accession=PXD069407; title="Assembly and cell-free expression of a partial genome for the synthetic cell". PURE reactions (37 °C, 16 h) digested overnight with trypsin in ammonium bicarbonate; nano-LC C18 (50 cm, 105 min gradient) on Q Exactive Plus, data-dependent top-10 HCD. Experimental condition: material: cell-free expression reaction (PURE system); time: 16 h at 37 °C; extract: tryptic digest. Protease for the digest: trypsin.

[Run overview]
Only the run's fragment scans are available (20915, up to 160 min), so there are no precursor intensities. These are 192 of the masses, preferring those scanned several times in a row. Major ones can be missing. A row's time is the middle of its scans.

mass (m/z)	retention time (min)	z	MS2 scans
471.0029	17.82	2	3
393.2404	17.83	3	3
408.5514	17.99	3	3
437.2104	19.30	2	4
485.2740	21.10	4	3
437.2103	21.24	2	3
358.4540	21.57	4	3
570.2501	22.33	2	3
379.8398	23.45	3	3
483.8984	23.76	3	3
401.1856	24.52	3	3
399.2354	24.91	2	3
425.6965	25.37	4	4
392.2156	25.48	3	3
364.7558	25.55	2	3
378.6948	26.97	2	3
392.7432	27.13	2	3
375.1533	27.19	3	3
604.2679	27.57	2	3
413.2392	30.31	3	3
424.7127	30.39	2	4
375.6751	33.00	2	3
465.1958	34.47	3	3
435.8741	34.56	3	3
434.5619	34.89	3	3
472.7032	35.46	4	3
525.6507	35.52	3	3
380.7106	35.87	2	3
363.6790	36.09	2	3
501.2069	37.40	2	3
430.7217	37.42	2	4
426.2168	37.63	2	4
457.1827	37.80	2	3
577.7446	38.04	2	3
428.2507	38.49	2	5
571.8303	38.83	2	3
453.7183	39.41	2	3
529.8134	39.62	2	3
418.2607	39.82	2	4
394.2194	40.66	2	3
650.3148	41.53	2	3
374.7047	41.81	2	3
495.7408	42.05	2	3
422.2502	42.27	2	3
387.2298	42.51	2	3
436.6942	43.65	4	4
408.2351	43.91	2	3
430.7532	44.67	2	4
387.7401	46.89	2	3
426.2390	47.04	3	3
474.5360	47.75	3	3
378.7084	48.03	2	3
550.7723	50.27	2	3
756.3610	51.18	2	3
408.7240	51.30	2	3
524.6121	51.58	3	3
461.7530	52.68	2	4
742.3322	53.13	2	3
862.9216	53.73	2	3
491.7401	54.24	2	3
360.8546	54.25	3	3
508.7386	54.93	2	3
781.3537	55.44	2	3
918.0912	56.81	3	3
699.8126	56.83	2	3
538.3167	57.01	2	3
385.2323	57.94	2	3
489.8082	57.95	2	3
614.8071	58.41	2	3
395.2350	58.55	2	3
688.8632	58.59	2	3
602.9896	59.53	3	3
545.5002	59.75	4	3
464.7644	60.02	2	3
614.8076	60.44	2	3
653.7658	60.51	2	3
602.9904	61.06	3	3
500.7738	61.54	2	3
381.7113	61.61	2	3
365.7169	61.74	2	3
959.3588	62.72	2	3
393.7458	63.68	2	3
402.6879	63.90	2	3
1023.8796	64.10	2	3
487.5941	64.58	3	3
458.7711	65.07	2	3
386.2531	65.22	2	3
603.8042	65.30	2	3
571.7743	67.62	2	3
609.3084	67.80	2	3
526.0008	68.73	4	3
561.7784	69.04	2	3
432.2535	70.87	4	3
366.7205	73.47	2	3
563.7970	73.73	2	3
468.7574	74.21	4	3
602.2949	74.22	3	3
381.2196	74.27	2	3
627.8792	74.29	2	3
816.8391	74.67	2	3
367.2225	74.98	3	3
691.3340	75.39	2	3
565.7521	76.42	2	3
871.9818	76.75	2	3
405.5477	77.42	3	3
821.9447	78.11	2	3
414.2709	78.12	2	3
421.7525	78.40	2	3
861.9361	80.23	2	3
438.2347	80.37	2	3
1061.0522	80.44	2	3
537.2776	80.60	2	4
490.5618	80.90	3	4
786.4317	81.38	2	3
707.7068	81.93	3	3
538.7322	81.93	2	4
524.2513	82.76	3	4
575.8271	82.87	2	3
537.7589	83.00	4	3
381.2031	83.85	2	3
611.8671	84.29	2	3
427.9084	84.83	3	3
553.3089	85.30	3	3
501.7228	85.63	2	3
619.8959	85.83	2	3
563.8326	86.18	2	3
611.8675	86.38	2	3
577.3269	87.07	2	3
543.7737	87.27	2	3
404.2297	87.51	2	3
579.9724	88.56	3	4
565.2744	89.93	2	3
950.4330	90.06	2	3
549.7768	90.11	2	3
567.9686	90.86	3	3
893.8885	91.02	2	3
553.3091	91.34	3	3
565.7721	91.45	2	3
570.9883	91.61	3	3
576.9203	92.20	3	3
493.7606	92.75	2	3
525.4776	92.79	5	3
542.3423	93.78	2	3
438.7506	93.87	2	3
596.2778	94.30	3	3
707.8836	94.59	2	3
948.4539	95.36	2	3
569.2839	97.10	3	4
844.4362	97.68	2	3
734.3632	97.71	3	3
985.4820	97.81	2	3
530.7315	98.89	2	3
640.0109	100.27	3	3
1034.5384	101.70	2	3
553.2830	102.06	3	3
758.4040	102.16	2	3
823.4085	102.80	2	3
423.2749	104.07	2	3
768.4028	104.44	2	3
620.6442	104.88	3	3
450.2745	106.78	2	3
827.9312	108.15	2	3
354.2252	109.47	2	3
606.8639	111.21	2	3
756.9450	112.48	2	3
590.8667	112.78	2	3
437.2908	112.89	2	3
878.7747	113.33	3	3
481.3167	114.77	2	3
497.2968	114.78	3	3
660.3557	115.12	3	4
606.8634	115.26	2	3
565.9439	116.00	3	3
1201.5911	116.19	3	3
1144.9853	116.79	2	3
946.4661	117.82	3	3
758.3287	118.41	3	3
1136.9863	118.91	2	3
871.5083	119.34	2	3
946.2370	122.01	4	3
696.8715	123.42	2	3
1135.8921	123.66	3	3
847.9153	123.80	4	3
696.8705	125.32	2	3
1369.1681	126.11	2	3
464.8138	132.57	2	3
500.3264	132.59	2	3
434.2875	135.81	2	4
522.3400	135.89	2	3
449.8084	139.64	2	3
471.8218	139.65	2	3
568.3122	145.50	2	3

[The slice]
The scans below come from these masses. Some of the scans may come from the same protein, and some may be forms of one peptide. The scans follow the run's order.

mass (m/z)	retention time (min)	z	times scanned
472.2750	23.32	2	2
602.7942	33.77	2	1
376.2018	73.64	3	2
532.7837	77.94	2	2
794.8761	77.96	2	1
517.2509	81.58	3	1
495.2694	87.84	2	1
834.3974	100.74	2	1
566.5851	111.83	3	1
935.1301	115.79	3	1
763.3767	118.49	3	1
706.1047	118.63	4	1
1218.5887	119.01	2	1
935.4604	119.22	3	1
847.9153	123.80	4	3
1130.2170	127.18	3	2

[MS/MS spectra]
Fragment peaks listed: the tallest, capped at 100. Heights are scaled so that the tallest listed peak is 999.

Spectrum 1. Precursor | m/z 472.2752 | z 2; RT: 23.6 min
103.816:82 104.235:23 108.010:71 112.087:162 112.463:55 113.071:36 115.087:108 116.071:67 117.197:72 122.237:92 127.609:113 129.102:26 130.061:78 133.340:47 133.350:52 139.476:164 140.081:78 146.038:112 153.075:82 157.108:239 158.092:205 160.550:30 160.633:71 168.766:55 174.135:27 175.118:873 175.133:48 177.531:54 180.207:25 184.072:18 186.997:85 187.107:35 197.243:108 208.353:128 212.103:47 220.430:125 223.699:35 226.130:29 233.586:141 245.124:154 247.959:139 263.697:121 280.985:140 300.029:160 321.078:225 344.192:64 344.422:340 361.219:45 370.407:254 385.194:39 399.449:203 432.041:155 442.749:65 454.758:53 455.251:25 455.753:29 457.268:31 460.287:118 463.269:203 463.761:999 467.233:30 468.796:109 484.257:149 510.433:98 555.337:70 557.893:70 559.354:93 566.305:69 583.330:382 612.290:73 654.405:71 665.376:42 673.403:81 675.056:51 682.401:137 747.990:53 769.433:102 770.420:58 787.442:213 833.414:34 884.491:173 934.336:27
Rank 1: RNNVVVSR, 99%
From: Small ribosomal subunit protein bS1 (rpsA, P0AG69, Escherichia coli)
Peak assignments: 175.118 -> y1, 361.219 -> y3, 460.287 -> y4, 559.354 -> y5, 673.403 -> y6, 787.442 -> y7, 385.194 -> b3, 484.257 -> b4, 583.330 -> b5, 682.401 -> b6, 769.433 -> b7, 157.108 -> y1-H2O, 158.092 -> y1-NH3, 245.124 -> y2-NH3, 344.192 -> y3-NH3, 770.420 -> y7-NH3, 467.233 -> b4-NH3, 566.305 -> b5-NH3, 665.376 -> b6-NH3, 555.337 -> a5, 654.405 -> a6, 463.269 -> precursor-H2O²⁺, 463.761 -> precursor-NH3²⁺, 187.107 -> int. VS, 112.087 -> immonium R-NH3

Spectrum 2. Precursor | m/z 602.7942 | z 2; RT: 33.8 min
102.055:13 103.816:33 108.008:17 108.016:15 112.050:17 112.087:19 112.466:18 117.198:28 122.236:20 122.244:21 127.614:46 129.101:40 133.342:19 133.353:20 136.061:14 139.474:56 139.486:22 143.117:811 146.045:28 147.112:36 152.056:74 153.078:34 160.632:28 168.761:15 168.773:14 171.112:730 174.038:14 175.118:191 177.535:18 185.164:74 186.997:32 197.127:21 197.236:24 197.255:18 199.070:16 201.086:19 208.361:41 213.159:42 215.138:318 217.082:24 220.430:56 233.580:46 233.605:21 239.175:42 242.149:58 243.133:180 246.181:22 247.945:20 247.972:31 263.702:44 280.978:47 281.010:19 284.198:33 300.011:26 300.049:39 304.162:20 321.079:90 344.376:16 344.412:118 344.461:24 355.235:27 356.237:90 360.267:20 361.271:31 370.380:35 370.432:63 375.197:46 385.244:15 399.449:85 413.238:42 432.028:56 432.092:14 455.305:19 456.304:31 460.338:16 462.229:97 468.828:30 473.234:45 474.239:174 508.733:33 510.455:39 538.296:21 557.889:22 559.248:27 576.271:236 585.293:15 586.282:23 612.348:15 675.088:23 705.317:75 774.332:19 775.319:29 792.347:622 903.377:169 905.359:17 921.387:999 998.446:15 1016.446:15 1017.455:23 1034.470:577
Rank 1: AVIESENSAER, 99%
From: Small ribosomal subunit protein bS1 (rpsA, P0AG69, Escherichia coli)
Peak assignments: 175.118 -> y1, 304.162 -> y2, 375.197 -> y3, 462.229 -> y4, 576.271 -> y5, 705.317 -> y6, 792.347 -> y7, 921.387 -> y8, 1034.470 -> y9, 171.112 -> b2, 284.198 -> b3, 413.238 -> b4, 559.248 -> y5-NH3, 774.332 -> y7-H2O, 775.319 -> y7-NH3, 903.377 -> y8-H2O, 508.733 -> y9-H2O²⁺, 143.117 -> a2, 385.244 -> a4, 185.164 -> int. VI-CO, 199.070 -> int. ES-H2O, 201.086 -> int. AE, 213.159 -> int. VI, 215.138 -> int. IE-CO, 217.082 -> int. ES, 243.133 -> int. IE, 102.055 -> immonium E, 112.087 -> immonium R-NH3

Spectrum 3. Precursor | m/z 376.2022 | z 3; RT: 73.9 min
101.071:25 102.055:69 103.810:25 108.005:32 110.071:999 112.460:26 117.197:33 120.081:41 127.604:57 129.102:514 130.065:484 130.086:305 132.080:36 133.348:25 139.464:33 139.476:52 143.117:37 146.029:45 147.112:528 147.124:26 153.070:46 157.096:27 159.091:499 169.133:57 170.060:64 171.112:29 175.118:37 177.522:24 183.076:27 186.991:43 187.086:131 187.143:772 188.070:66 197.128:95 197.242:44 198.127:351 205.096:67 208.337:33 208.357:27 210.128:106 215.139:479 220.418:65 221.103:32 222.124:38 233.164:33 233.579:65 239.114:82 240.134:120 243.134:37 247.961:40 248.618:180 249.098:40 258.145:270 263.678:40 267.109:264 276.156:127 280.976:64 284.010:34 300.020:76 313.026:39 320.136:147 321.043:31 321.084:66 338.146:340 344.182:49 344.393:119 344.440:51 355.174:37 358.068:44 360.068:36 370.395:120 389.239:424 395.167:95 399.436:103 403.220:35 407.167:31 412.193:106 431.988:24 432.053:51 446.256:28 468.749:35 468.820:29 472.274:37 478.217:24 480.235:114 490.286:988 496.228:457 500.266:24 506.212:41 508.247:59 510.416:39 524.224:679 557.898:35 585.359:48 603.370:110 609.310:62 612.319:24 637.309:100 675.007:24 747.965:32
Rank 1: HEAWITLEK, 99%
From: Small ribosomal subunit protein bS1 (rpsA, P0AG69, Escherichia coli)
Peak assignments: 147.112 -> y1, 276.156 -> y2, 389.239 -> y3, 490.286 -> y4, 603.370 -> y5, 267.109 -> b2, 338.146 -> b3, 524.224 -> b4, 637.309 -> b5, 129.102 -> y1-H2O, 130.086 -> y1-NH3, 258.145 -> y2-H2O, 472.274 -> y4-H2O, 585.359 -> y5-H2O, 249.098 -> b2-H2O, 320.136 -> b3-H2O, 506.212 -> b4-H2O, 239.114 -> a2, 496.228 -> a4, 609.310 -> a5, 187.143 -> int. IT-CO, 197.128 -> int. IT-H2O, 215.139 -> int. IT, 243.134 -> int. LE, 344.182 -> int. TLE, 102.055 -> immonium E, 110.071 -> immonium H, 159.091 -> immonium W

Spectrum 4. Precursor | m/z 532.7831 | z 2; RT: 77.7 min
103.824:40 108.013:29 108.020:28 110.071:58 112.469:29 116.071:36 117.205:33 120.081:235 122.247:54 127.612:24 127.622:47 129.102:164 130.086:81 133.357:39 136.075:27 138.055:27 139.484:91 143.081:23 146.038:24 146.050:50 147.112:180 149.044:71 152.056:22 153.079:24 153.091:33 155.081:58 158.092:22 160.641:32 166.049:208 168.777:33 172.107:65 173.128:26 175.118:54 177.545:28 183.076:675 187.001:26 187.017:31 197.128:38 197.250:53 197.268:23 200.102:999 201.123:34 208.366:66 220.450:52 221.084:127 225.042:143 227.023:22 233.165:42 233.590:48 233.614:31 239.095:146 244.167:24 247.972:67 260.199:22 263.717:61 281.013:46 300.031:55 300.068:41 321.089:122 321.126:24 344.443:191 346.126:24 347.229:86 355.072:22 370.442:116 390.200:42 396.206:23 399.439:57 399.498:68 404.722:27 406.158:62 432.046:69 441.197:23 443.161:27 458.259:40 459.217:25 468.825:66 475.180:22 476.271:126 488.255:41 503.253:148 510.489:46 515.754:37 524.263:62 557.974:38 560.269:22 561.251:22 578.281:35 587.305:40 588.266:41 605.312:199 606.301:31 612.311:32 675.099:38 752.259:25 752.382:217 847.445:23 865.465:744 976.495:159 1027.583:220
Rank 1: AQLFEESLK, 99%
From: Small ribosomal subunit protein bS1 (rpsA, P0AG69, Escherichia coli)
Peak assignments: 147.112 -> y1, 260.199 -> y2, 347.229 -> y3, 476.271 -> y4, 605.312 -> y5, 752.382 -> y6, 865.465 -> y7, 200.102 -> b2, 129.102 -> y1-H2O, 130.086 -> y1-NH3, 458.259 -> y4-H2O, 587.305 -> y5-H2O, 847.445 -> y7-H2O, 976.495 -> y8-NH3, 488.255 -> y8-H2O²⁺, 183.076 -> b2-NH3, 172.107 -> a2, 173.128 -> int. SL-CO, 201.123 -> int. SL, 346.126 -> int. EES, 390.200 -> int. LFE, 406.158 -> int. FEE, 120.081 -> immonium F

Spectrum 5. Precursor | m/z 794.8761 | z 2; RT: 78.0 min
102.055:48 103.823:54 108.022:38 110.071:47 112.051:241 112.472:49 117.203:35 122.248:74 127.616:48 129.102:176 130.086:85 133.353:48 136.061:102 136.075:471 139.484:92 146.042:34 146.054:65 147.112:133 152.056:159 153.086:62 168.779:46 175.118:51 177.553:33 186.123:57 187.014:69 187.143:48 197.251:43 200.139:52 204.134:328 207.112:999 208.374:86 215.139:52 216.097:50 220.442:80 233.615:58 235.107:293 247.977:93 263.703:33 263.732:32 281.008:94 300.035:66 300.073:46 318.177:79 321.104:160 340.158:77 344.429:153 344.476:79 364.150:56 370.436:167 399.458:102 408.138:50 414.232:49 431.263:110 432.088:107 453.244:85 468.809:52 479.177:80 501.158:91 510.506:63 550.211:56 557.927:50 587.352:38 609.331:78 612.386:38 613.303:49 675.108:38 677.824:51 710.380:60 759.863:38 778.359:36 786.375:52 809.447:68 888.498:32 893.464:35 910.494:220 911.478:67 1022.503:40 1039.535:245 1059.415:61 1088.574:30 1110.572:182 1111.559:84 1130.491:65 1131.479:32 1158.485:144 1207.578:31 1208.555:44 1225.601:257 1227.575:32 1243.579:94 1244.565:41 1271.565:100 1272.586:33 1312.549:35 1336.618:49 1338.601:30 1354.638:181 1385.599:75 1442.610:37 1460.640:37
Rank 1: unassigned

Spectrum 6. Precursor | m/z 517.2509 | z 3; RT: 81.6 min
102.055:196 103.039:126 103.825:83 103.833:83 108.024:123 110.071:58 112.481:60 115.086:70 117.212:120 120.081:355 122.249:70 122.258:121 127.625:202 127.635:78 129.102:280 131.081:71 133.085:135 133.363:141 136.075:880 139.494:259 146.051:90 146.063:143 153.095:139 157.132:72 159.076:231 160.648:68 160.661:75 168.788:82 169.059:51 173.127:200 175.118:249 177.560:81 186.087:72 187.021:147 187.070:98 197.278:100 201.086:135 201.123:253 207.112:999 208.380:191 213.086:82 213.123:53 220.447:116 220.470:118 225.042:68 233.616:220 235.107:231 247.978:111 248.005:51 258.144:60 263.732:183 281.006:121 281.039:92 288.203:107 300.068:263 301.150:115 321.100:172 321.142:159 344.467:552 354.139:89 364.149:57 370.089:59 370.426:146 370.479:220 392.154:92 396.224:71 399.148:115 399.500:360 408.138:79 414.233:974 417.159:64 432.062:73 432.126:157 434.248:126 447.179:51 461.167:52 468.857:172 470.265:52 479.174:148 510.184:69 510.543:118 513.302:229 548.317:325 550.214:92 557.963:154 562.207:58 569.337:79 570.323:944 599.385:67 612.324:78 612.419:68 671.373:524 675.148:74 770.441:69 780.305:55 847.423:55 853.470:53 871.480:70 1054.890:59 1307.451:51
Rank 1: AYEDAETVTGVIN[Ammonia-loss]GK, 70%; else anything else, 30%
From: Small ribosomal subunit protein bS1 (rpsA, P0AG69, Escherichia coli), if the peptide is right
Peak assignments: 301.150 -> y3, 414.233 -> y4, 513.302 -> y5, 570.323 -> y6, 671.373 -> y7, 770.441 -> y8, 871.480 -> y9, 235.107 -> b2, 364.149 -> b3, 479.174 -> b4, 550.214 -> b5, 780.305 -> b7, 129.102 -> y1-H2O, 396.224 -> y4-H2O, 853.470 -> y9-H2O, 461.167 -> b4-H2O, 207.112 -> a2, 258.144 -> int. VTG, 408.138 -> int. YED, 417.159 -> int. DAET, 102.055 -> immonium E, 136.075 -> immonium Y

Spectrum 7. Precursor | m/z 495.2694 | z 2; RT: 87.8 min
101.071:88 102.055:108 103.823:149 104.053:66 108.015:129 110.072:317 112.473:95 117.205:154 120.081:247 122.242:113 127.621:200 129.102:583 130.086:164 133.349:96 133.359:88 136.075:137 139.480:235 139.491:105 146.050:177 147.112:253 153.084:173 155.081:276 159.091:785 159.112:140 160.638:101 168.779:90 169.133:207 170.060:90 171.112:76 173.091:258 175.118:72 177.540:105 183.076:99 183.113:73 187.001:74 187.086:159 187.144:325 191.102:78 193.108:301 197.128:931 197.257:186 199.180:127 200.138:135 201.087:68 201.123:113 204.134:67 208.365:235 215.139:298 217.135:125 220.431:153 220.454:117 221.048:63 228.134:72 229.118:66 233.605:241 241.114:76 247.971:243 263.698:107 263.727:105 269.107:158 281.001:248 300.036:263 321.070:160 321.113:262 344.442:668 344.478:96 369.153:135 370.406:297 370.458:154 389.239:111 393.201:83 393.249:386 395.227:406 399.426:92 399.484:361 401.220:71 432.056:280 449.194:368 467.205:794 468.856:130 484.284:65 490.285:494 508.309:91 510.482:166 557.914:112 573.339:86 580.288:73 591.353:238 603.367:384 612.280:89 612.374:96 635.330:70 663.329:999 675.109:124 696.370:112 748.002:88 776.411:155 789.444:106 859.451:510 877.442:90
Relative to scan 3, the neutral mass is about 137.06 Da lighter. Recurring here: scan 3's y1, y3, y4 and y5. Moved by the same mass: scan 3's b3 to 201.087 (b2 here).
Rank 1: EAWITLEK, 80%; else anything else, 20%
From: Small ribosomal subunit protein bS1 (rpsA, P0AG69, Escherichia coli), if the peptide is right
Peak assignments: 147.112 -> y1, 389.239 -> y3, 490.285 -> y4, 603.367 -> y5, 789.444 -> y6, 395.227 -> y6²⁺, 201.087 -> b2, 129.102 -> y1-H2O, 130.086 -> y1-NH3, 183.076 -> b2-H2O, 369.153 -> b3-H2O, 696.370 -> b6-H2O, 102.055 -> a1, 173.091 -> a2, 159.091 -> immonium W

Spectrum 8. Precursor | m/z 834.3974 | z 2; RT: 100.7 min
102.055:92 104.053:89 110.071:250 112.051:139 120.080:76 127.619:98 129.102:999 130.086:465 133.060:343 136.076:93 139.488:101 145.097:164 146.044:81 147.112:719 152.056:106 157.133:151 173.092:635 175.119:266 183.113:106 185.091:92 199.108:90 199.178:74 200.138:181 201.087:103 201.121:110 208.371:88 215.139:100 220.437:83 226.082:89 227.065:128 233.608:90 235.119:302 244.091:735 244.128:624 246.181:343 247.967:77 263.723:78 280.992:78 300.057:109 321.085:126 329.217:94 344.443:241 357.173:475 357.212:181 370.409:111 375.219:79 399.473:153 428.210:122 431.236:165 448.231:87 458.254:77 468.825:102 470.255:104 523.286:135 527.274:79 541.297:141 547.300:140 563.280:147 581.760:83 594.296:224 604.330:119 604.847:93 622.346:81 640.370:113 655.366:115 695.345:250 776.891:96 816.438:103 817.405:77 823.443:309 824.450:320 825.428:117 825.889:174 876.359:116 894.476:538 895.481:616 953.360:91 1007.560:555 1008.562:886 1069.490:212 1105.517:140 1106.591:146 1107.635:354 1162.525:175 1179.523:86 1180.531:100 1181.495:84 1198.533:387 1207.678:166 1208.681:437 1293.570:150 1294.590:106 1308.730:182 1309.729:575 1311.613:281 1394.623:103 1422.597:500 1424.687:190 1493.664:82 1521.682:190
Rank 1: DQLLENLQEGMEVK and a sodium ion in place of a proton (+21.982 Da), position not fixed by the fragments, 90%
From: Small ribosomal subunit protein bS1 (rpsA, P0AG69, Escherichia coli)
Peak assignments: 147.112 -> y1, 246.181 -> y2, 375.219 -> y3, 563.280 -> y5, 1069.490 -> y9, 1198.533 -> y10, 1311.613 -> y11, 1424.687 -> y12, 776.891 -> y13²⁺, 244.091 -> b2, 357.173 -> b3, 470.255 -> b4, 1105.517 -> b9, 1162.525 -> b10, 1293.570 -> b11, 1422.597 -> b12, 1521.682 -> b13, 129.102 -> y1-H2O, 130.086 -> y1-NH3, 357.212 -> y3-H2O, 1180.531 -> y10-H2O, 1181.495 -> y10-NH3, 1294.590 -> y11-NH3, 226.082 -> b2-H2O, 227.065 -> b2-NH3, 695.345 -> b6-H2O, 825.889 -> precursor-NH3²⁺, 102.055 -> immonium E, 104.053 -> immonium M

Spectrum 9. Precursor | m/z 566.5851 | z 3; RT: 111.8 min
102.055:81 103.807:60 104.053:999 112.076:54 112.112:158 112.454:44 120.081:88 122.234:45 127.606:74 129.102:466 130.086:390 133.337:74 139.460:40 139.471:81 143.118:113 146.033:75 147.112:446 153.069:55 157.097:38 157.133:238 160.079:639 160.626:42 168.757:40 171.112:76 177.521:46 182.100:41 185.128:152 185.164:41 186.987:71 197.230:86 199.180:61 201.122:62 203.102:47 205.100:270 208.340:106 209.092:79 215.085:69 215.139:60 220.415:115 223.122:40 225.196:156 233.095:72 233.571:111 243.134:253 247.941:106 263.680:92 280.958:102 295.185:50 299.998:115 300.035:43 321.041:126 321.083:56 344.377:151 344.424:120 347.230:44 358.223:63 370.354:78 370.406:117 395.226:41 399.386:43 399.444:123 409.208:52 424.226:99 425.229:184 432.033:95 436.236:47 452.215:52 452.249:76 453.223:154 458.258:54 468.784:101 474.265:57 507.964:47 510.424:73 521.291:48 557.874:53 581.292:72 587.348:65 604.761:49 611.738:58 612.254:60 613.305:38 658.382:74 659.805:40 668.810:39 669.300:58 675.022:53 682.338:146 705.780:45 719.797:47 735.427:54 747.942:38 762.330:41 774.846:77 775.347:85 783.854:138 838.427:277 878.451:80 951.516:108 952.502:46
Rank 1: MTESFAQLFEESLK and a calcium ion in place of two protons (+37.947 Da), position not fixed by the fragments, 35%; else anything else, 65%
From: Small ribosomal subunit protein bS1 (rpsA, P0AG69, Escherichia coli), if the peptide is right
Peak assignments: 147.112 -> y1, 347.230 -> y3, 452.215 -> y7²⁺, 668.810 -> y11²⁺, 783.854 -> y13²⁺, 233.095 -> b2, 129.102 -> y1-H2O, 130.086 -> y1-NH3, 458.258 -> y4-H2O, 659.805 -> y11-H2O²⁺, 774.846 -> y13-H2O²⁺, 775.347 -> y13-NH3²⁺, 215.085 -> b2-H2O, 205.100 -> a2, 102.055 -> immonium E, 104.053 -> immonium M, 120.081 -> immonium F

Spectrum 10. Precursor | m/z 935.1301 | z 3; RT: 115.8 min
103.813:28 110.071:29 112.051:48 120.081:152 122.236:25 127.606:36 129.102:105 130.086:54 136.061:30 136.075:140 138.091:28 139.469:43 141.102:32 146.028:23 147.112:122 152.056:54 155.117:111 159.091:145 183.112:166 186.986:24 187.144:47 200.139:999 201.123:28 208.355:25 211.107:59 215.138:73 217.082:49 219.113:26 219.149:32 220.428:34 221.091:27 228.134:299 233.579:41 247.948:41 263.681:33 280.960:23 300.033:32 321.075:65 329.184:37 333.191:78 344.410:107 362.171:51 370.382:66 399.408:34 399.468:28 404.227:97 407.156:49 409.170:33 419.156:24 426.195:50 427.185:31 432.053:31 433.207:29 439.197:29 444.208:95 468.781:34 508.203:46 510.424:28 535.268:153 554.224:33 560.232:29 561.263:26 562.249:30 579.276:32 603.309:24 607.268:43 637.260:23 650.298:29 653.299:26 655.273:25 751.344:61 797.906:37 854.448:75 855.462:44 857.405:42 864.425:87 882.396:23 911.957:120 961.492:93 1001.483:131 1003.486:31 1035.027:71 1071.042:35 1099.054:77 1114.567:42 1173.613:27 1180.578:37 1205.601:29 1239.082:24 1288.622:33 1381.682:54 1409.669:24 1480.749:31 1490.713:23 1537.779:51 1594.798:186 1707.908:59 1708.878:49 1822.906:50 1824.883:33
Rank 1: NLTDYGAFVDLGGVD[Dehydrated]GLLHITDMAWK, 85%; else anything else, 15%
From: Small ribosomal subunit protein bS1 (rpsA, P0AG69, Escherichia coli)
Peak assignments: 147.112 -> y1, 333.191 -> y2, 404.227 -> y3, 535.268 -> y4, 650.298 -> y5, 751.344 -> y6, 864.425 -> y7, 1001.483 -> y8, 1114.567 -> y9, 1381.682 -> y12, 1480.749 -> y13, 1537.779 -> y14, 1594.798 -> y15, 797.906 -> y15²⁺, 854.448 -> y16²⁺, 1822.906 -> y17, 911.957 -> y17²⁺, 961.492 -> y18²⁺, 1035.027 -> y19²⁺, 1099.054 -> y21²⁺, 1180.578 -> y22²⁺, 1288.622 -> y24²⁺, 228.134 -> b2, 329.184 -> b3, 444.208 -> b4, 607.268 -> b5, 882.396 -> b8, 129.102 -> y1-H2O, 130.086 -> y1-NH3, 211.107 -> b2-NH3, 426.195 -> b4-H2O, 427.185 -> b4-NH3, 200.139 -> a2, 579.276 -> a5, 187.144 -> int. LT-CO, 215.138 -> int. LT, 217.082 -> int. TD, 219.113 -> int. AF, 221.091 -> int. YG, 362.171 -> int. FVD, 407.156 -> int. DYGA, 419.156 -> int. TDMA, 433.207 -> int. AFVD, 439.197 -> int. YGAF, 110.071 -> immonium H, 120.081 -> immonium F, 136.075 -> immonium Y, 159.091 -> immonium W

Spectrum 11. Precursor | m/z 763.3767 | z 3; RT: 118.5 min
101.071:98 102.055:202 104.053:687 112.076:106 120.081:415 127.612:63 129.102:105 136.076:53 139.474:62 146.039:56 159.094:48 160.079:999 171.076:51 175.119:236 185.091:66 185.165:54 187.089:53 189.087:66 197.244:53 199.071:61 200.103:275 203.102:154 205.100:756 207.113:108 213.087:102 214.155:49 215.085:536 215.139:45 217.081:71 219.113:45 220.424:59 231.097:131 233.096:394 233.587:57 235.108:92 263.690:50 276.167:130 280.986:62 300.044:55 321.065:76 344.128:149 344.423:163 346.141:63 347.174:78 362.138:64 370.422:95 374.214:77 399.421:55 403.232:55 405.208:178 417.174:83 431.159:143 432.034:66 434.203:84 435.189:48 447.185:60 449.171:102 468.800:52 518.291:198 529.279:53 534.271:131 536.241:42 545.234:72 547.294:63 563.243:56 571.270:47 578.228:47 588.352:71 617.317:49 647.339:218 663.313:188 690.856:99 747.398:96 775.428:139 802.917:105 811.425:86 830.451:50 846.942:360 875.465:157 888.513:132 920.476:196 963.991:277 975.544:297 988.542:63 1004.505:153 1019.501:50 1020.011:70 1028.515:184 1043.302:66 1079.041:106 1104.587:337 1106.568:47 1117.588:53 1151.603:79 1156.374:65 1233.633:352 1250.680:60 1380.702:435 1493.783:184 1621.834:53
Rank 1: MTESFAQLFEESLKEIETR, 99%
From: Small ribosomal subunit protein bS1 (rpsA, P0AG69, Escherichia coli)
Peak assignments: 175.119 -> y1, 276.167 -> y2, 405.208 -> y3, 518.291 -> y4, 647.339 -> y5, 775.428 -> y6, 888.513 -> y7, 975.544 -> y8, 1104.587 -> y9, 1233.633 -> y10, 617.317 -> y10²⁺, 1380.702 -> y11, 690.856 -> y11²⁺, 1493.783 -> y12, 747.398 -> y12²⁺, 1621.834 -> y13, 811.425 -> y13²⁺, 846.942 -> y14²⁺, 920.476 -> y15²⁺, 963.991 -> y16²⁺, 1028.515 -> y17²⁺, 1079.041 -> y18²⁺, 233.096 -> b2, 362.138 -> b3, 449.171 -> b4, 802.917 -> y13-NH3²⁺, 1019.501 -> y17-H2O²⁺, 1020.011 -> y17-NH3²⁺, 215.085 -> b2-H2O, 344.128 -> b3-H2O, 431.159 -> b4-H2O, 578.228 -> b5-H2O, 205.100 -> a2, 189.087 -> int. ES-CO, 199.071 -> int. ES-H2O, 200.103 -> int. AQ, 203.102 -> int. TE-CO, 207.113 -> int. SF-CO, 213.087 -> int. TE-H2O, 217.081 -> int. ES, 219.113 -> int. FA, 231.097 -> int. TE, 235.108 -> int. SF, 347.174 -> int. FAQ, 434.203 -> int. SFAQ, 435.189 -> int. ESFA, 101.071 -> immonium Q, 102.055 -> immonium E, 104.053 -> immonium M, 120.081 -> immonium F

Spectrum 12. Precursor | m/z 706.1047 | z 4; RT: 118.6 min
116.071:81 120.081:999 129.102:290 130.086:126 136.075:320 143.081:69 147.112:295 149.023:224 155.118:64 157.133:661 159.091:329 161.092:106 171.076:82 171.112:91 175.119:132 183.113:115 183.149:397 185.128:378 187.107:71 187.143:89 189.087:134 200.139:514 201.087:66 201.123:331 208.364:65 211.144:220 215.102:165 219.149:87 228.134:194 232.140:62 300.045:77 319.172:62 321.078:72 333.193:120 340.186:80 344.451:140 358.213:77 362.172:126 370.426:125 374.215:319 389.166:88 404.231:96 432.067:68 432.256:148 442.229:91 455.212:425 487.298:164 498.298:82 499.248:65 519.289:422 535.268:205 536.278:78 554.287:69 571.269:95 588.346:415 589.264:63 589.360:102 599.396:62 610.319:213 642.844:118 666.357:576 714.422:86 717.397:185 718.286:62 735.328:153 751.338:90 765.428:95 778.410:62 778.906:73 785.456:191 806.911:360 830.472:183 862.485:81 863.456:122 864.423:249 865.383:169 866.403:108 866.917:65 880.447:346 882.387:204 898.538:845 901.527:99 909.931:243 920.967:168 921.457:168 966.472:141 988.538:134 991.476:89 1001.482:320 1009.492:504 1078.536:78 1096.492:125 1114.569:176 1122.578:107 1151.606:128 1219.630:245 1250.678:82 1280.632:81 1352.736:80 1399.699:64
Against scan 10, the neutral mass is about 18.02 Da heavier. Shared peaks include scan 10's y1, y2, y3, y4, y6, y7, y8 and y9. Shifted by that mass, divided by the ion's charge: that scan's y12 to 1399.699, y15²⁺ to 806.911, y16²⁺ to 863.456, y17²⁺ to 920.967.
Rank 1: NLTDYGAFVDLGGVDGLLHITDMAWK, 99%
From: Small ribosomal subunit protein bS1 (rpsA, P0AG69, Escherichia coli)
Peak assignments: 147.112 -> y1, 333.193 -> y2, 404.231 -> y3, 535.268 -> y4, 751.338 -> y6, 864.423 -> y7, 1001.482 -> y8, 1114.569 -> y9, 642.844 -> y11²⁺, 1399.699 -> y12, 778.410 -> y14²⁺, 806.911 -> y15²⁺, 863.456 -> y16²⁺, 920.967 -> y17²⁺, 228.134 -> b2, 735.328 -> b7, 882.387 -> b8, 1096.492 -> b10, 129.102 -> y1-H2O, 130.086 -> y1-NH3, 589.264 -> b5-H2O, 865.383 -> b8-NH3, 200.139 -> a2, 362.172 -> int. FVD, 389.166 -> int. MAW, 120.081 -> immonium F, 136.075 -> immonium Y, 159.091 -> immonium W, 778.906 -> y14²⁺+i

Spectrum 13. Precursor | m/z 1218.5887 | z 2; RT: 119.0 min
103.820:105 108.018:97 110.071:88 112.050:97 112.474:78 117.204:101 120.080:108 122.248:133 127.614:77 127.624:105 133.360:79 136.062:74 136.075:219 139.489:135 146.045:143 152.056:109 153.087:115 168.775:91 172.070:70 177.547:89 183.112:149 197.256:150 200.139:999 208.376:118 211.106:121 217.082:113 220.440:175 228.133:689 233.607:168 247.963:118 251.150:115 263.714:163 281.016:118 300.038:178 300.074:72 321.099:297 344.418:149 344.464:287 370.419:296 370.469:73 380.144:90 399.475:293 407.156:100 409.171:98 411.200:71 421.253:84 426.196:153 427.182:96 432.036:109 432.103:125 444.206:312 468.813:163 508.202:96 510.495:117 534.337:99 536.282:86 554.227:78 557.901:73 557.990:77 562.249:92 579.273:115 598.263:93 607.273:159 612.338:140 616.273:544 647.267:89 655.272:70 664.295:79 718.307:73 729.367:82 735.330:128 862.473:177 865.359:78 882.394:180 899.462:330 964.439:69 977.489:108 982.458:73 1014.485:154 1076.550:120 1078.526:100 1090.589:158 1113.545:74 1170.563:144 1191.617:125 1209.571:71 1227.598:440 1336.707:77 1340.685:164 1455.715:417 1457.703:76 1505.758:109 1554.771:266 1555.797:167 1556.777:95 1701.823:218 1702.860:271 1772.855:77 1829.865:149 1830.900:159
Relative to scan 12, this peptide measures about 385.23 Da lighter. Shared peaks include scan 12's b2, b7 and b8. Shifted by that mass: that scan's y12 to 1014.485 (y9 here).
Rank 1: NLTDYGAFVDLGGVDGLLHITDM, 99%
From: Small ribosomal subunit protein bS1 (rpsA, P0AG69, Escherichia coli)
Peak assignments: 616.273 -> y5, 729.367 -> y6, 899.462 -> y8, 1014.485 -> y9, 1113.545 -> y10, 1170.563 -> y11, 1227.598 -> y12, 1340.685 -> y13, 1455.715 -> y14, 1554.771 -> y15, 1701.823 -> y16, 1772.855 -> y17, 1829.865 -> y18, 228.133 -> b2, 444.206 -> b4, 607.273 -> b5, 664.295 -> b6, 735.330 -> b7, 882.394 -> b8, 1209.571 -> b11, 598.263 -> y5-H2O, 211.106 -> b2-NH3, 426.196 -> b4-H2O, 427.182 -> b4-NH3, 647.267 -> b6-NH3, 718.307 -> b7-NH3, 865.359 -> b8-NH3, 964.439 -> b9-NH3, 200.139 -> a2, 579.273 -> a5, 217.082 -> int. TD, 251.150 -> int. LH, 380.144 -> int. TDY, 407.156 -> int. DYGA, 421.253 -> int. GLLH, 110.071 -> immonium H, 120.080 -> immonium F, 136.075 -> immonium Y

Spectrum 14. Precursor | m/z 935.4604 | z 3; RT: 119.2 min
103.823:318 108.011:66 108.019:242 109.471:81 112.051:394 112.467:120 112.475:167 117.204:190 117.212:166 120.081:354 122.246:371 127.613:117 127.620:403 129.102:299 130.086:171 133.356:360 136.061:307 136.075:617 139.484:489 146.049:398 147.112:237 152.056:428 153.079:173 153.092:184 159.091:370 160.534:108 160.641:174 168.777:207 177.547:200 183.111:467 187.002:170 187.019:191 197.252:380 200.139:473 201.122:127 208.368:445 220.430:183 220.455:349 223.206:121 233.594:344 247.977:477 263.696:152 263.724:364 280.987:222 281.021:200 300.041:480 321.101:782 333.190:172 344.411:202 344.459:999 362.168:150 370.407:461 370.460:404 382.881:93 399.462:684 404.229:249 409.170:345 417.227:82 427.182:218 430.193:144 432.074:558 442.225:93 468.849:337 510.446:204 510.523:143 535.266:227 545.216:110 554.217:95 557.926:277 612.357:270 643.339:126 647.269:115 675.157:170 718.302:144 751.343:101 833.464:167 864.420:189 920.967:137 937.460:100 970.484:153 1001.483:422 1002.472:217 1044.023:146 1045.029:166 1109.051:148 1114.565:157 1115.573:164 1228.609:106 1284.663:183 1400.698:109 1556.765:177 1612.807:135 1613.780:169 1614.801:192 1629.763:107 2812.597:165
Against scan 12, the neutral mass is about 17.03 Da lighter. The peaks in common include that scan's y2, y3, y4, y6, y7, y8, y9 and y17²⁺. Shifted by that mass: that scan's b7 to 718.302.
Rank 1: N[Ammonia-loss]LTDYGAFVDLGGVDGLLHITDMAWK, 70%; else anything else, 30%
From: Small ribosomal subunit protein bS1 (rpsA, P0AG69, Escherichia coli), if the peptide is right
Peak assignments: 147.112 -> y1, 333.190 -> y2, 404.229 -> y3, 535.266 -> y4, 751.343 -> y6, 864.420 -> y7, 1001.483 -> y8, 1114.565 -> y9, 1284.663 -> y11, 1612.807 -> y15, 920.967 -> y17²⁺, 970.484 -> y18²⁺, 1044.023 -> y19²⁺, 427.182 -> b4, 647.269 -> b6, 718.302 -> b7, 129.102 -> y1-H2O, 130.086 -> y1-NH3, 409.170 -> b4-H2O, 183.111 -> a2, 362.168 -> int. FVD, 120.081 -> immonium F, 136.075 -> immonium Y, 159.091 -> immonium W, 1115.573 -> y9+i

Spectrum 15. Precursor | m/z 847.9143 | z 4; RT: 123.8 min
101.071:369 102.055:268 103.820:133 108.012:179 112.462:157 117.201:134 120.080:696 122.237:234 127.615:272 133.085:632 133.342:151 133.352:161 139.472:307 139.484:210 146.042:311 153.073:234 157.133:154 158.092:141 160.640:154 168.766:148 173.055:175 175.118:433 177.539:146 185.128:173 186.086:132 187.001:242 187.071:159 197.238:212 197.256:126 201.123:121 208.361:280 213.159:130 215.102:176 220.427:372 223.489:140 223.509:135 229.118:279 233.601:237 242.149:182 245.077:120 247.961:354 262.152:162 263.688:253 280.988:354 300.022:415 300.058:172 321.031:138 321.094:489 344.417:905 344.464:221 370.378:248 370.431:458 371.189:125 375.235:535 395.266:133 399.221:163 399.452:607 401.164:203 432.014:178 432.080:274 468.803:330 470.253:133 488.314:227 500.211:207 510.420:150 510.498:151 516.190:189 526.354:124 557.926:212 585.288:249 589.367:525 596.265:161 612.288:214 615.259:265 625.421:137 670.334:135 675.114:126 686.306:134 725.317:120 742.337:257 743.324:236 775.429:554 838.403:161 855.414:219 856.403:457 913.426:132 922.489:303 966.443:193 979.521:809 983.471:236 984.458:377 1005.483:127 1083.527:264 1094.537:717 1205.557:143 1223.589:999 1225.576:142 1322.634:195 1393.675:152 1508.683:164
Rank 1: NAQGELEIQVGDEVDVALDAVEDGFGETLLSR, 99%
From: Small ribosomal subunit protein bS1 (rpsA, P0AG69, Escherichia coli)
Peak assignments: 175.118 -> y1, 262.152 -> y2, 375.235 -> y3, 488.314 -> y4, 589.367 -> y5, 775.429 -> y7, 922.489 -> y8, 979.521 -> y9, 1094.537 -> y10, 1223.589 -> y11, 612.288 -> y11²⁺, 1322.634 -> y12, 1393.675 -> y13, 186.086 -> b2, 500.211 -> b5, 742.337 -> b7, 855.414 -> b8, 983.471 -> b9, 1205.557 -> y11-H2O, 596.265 -> b6-NH3, 725.317 -> b7-NH3, 838.403 -> b8-NH3, 966.443 -> b9-NH3, 158.092 -> a2, 371.189 -> int. EIQ, 399.221 -> int. DVAL, 401.164 -> int. VGDE, 101.071 -> immonium Q, 102.055 -> immonium E, 120.080 -> immonium F

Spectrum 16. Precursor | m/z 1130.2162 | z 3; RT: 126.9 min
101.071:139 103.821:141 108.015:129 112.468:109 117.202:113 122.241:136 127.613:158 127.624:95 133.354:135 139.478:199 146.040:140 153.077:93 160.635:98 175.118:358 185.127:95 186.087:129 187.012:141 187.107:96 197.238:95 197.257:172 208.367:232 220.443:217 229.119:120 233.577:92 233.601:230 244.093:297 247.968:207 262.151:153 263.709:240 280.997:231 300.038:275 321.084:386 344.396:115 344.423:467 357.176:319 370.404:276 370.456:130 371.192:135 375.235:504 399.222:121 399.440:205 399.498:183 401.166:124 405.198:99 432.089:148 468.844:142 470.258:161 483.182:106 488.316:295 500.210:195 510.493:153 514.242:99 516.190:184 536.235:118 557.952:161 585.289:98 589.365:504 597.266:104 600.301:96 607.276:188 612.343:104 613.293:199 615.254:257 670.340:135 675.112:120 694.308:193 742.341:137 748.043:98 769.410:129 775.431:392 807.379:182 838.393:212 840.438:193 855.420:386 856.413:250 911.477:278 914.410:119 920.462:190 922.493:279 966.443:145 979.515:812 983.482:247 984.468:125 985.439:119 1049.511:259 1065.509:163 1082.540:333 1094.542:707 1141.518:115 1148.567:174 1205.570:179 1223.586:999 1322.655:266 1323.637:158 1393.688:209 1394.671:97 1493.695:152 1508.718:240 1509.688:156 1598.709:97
Same neutral mass as scan 15, at another charge, but 3 min later. Recurring here: that scan's y5, y7, y8, y9, y10, y11, y12 and y13.
Rank 1: NAQGELEIQVGDEVDVALDAVEDGFGETLLSR, 99%
From: Small ribosomal subunit protein bS1 (rpsA, P0AG69, Escherichia coli)
Peak assignments: 175.118 -> y1, 262.151 -> y2, 375.235 -> y3, 488.316 -> y4, 589.365 -> y5, 775.431 -> y7, 922.493 -> y8, 979.515 -> y9, 1094.542 -> y10, 1223.586 -> y11, 1322.655 -> y12, 1393.688 -> y13, 1508.718 -> y14, 186.087 -> b2, 500.210 -> b5, 613.293 -> b6, 742.341 -> b7, 855.420 -> b8, 983.482 -> b9, 1082.540 -> b10, 1205.570 -> y11-H2O, 483.182 -> b5-NH3, 838.393 -> b8-NH3, 966.443 -> b9-NH3, 1065.509 -> b10-NH3, 371.192 -> int. EIQ, 399.222 -> int. DVAL, 401.166 -> int. VGDE, 470.258 -> int. EIQV, 101.071 -> immonium Q

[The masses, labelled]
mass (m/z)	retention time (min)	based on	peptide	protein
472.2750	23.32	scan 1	RNNVVVSR	rpsA
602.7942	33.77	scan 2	AVIESENSAER	rpsA
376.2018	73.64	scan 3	HEAWITLEK	rpsA
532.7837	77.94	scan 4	AQLFEESLK	rpsA
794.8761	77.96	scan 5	unlabelled	-
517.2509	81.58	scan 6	AYEDAETVTGVIN[Ammonia-loss]GK (uncertain)	rpsA, if the peptide is right
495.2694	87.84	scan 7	EAWITLEK (uncertain)	rpsA, if the peptide is right
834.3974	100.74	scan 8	DQLLENLQEGMEVK with a sodium ion in place of a proton (+21.982 Da); the site is not settled	rpsA
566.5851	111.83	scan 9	MTESFAQLFEESLK + a calcium ion in place of two protons (+37.947 Da) (site open) (only a guess)	rpsA, if the peptide is right
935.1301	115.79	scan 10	NLTDYGAFVDLGGVD[Dehydrated]GLLHITDMAWK	rpsA
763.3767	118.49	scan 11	MTESFAQLFEESLKEIETR	rpsA
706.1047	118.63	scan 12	NLTDYGAFVDLGGVDGLLHITDMAWK	rpsA
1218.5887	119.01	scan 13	NLTDYGAFVDLGGVDGLLHITDM	rpsA
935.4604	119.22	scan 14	N[Ammonia-loss]LTDYGAFVDLGGVDGLLHITDMAWK (uncertain)	rpsA, if the peptide is right
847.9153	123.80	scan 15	NAQGELEIQVGDEVDVALDAVEDGFGETLLSR	rpsA
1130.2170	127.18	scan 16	NAQGELEIQVGDEVDVALDAVEDGFGETLLSR	rpsA

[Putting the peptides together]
- Scans 1, 2, 3, 4, 8, 10, 11, 12, 13, 15 and 16: 9 peptides of Small ribosomal subunit protein bS1 (rpsA, P0AG69, Escherichia coli). These scans cover residues 1-19, 55-86, 92-100, 163-170, 172-196 and 201-226 of its 557 residues. Scans 6, 7, 9 and 14 may belong here too.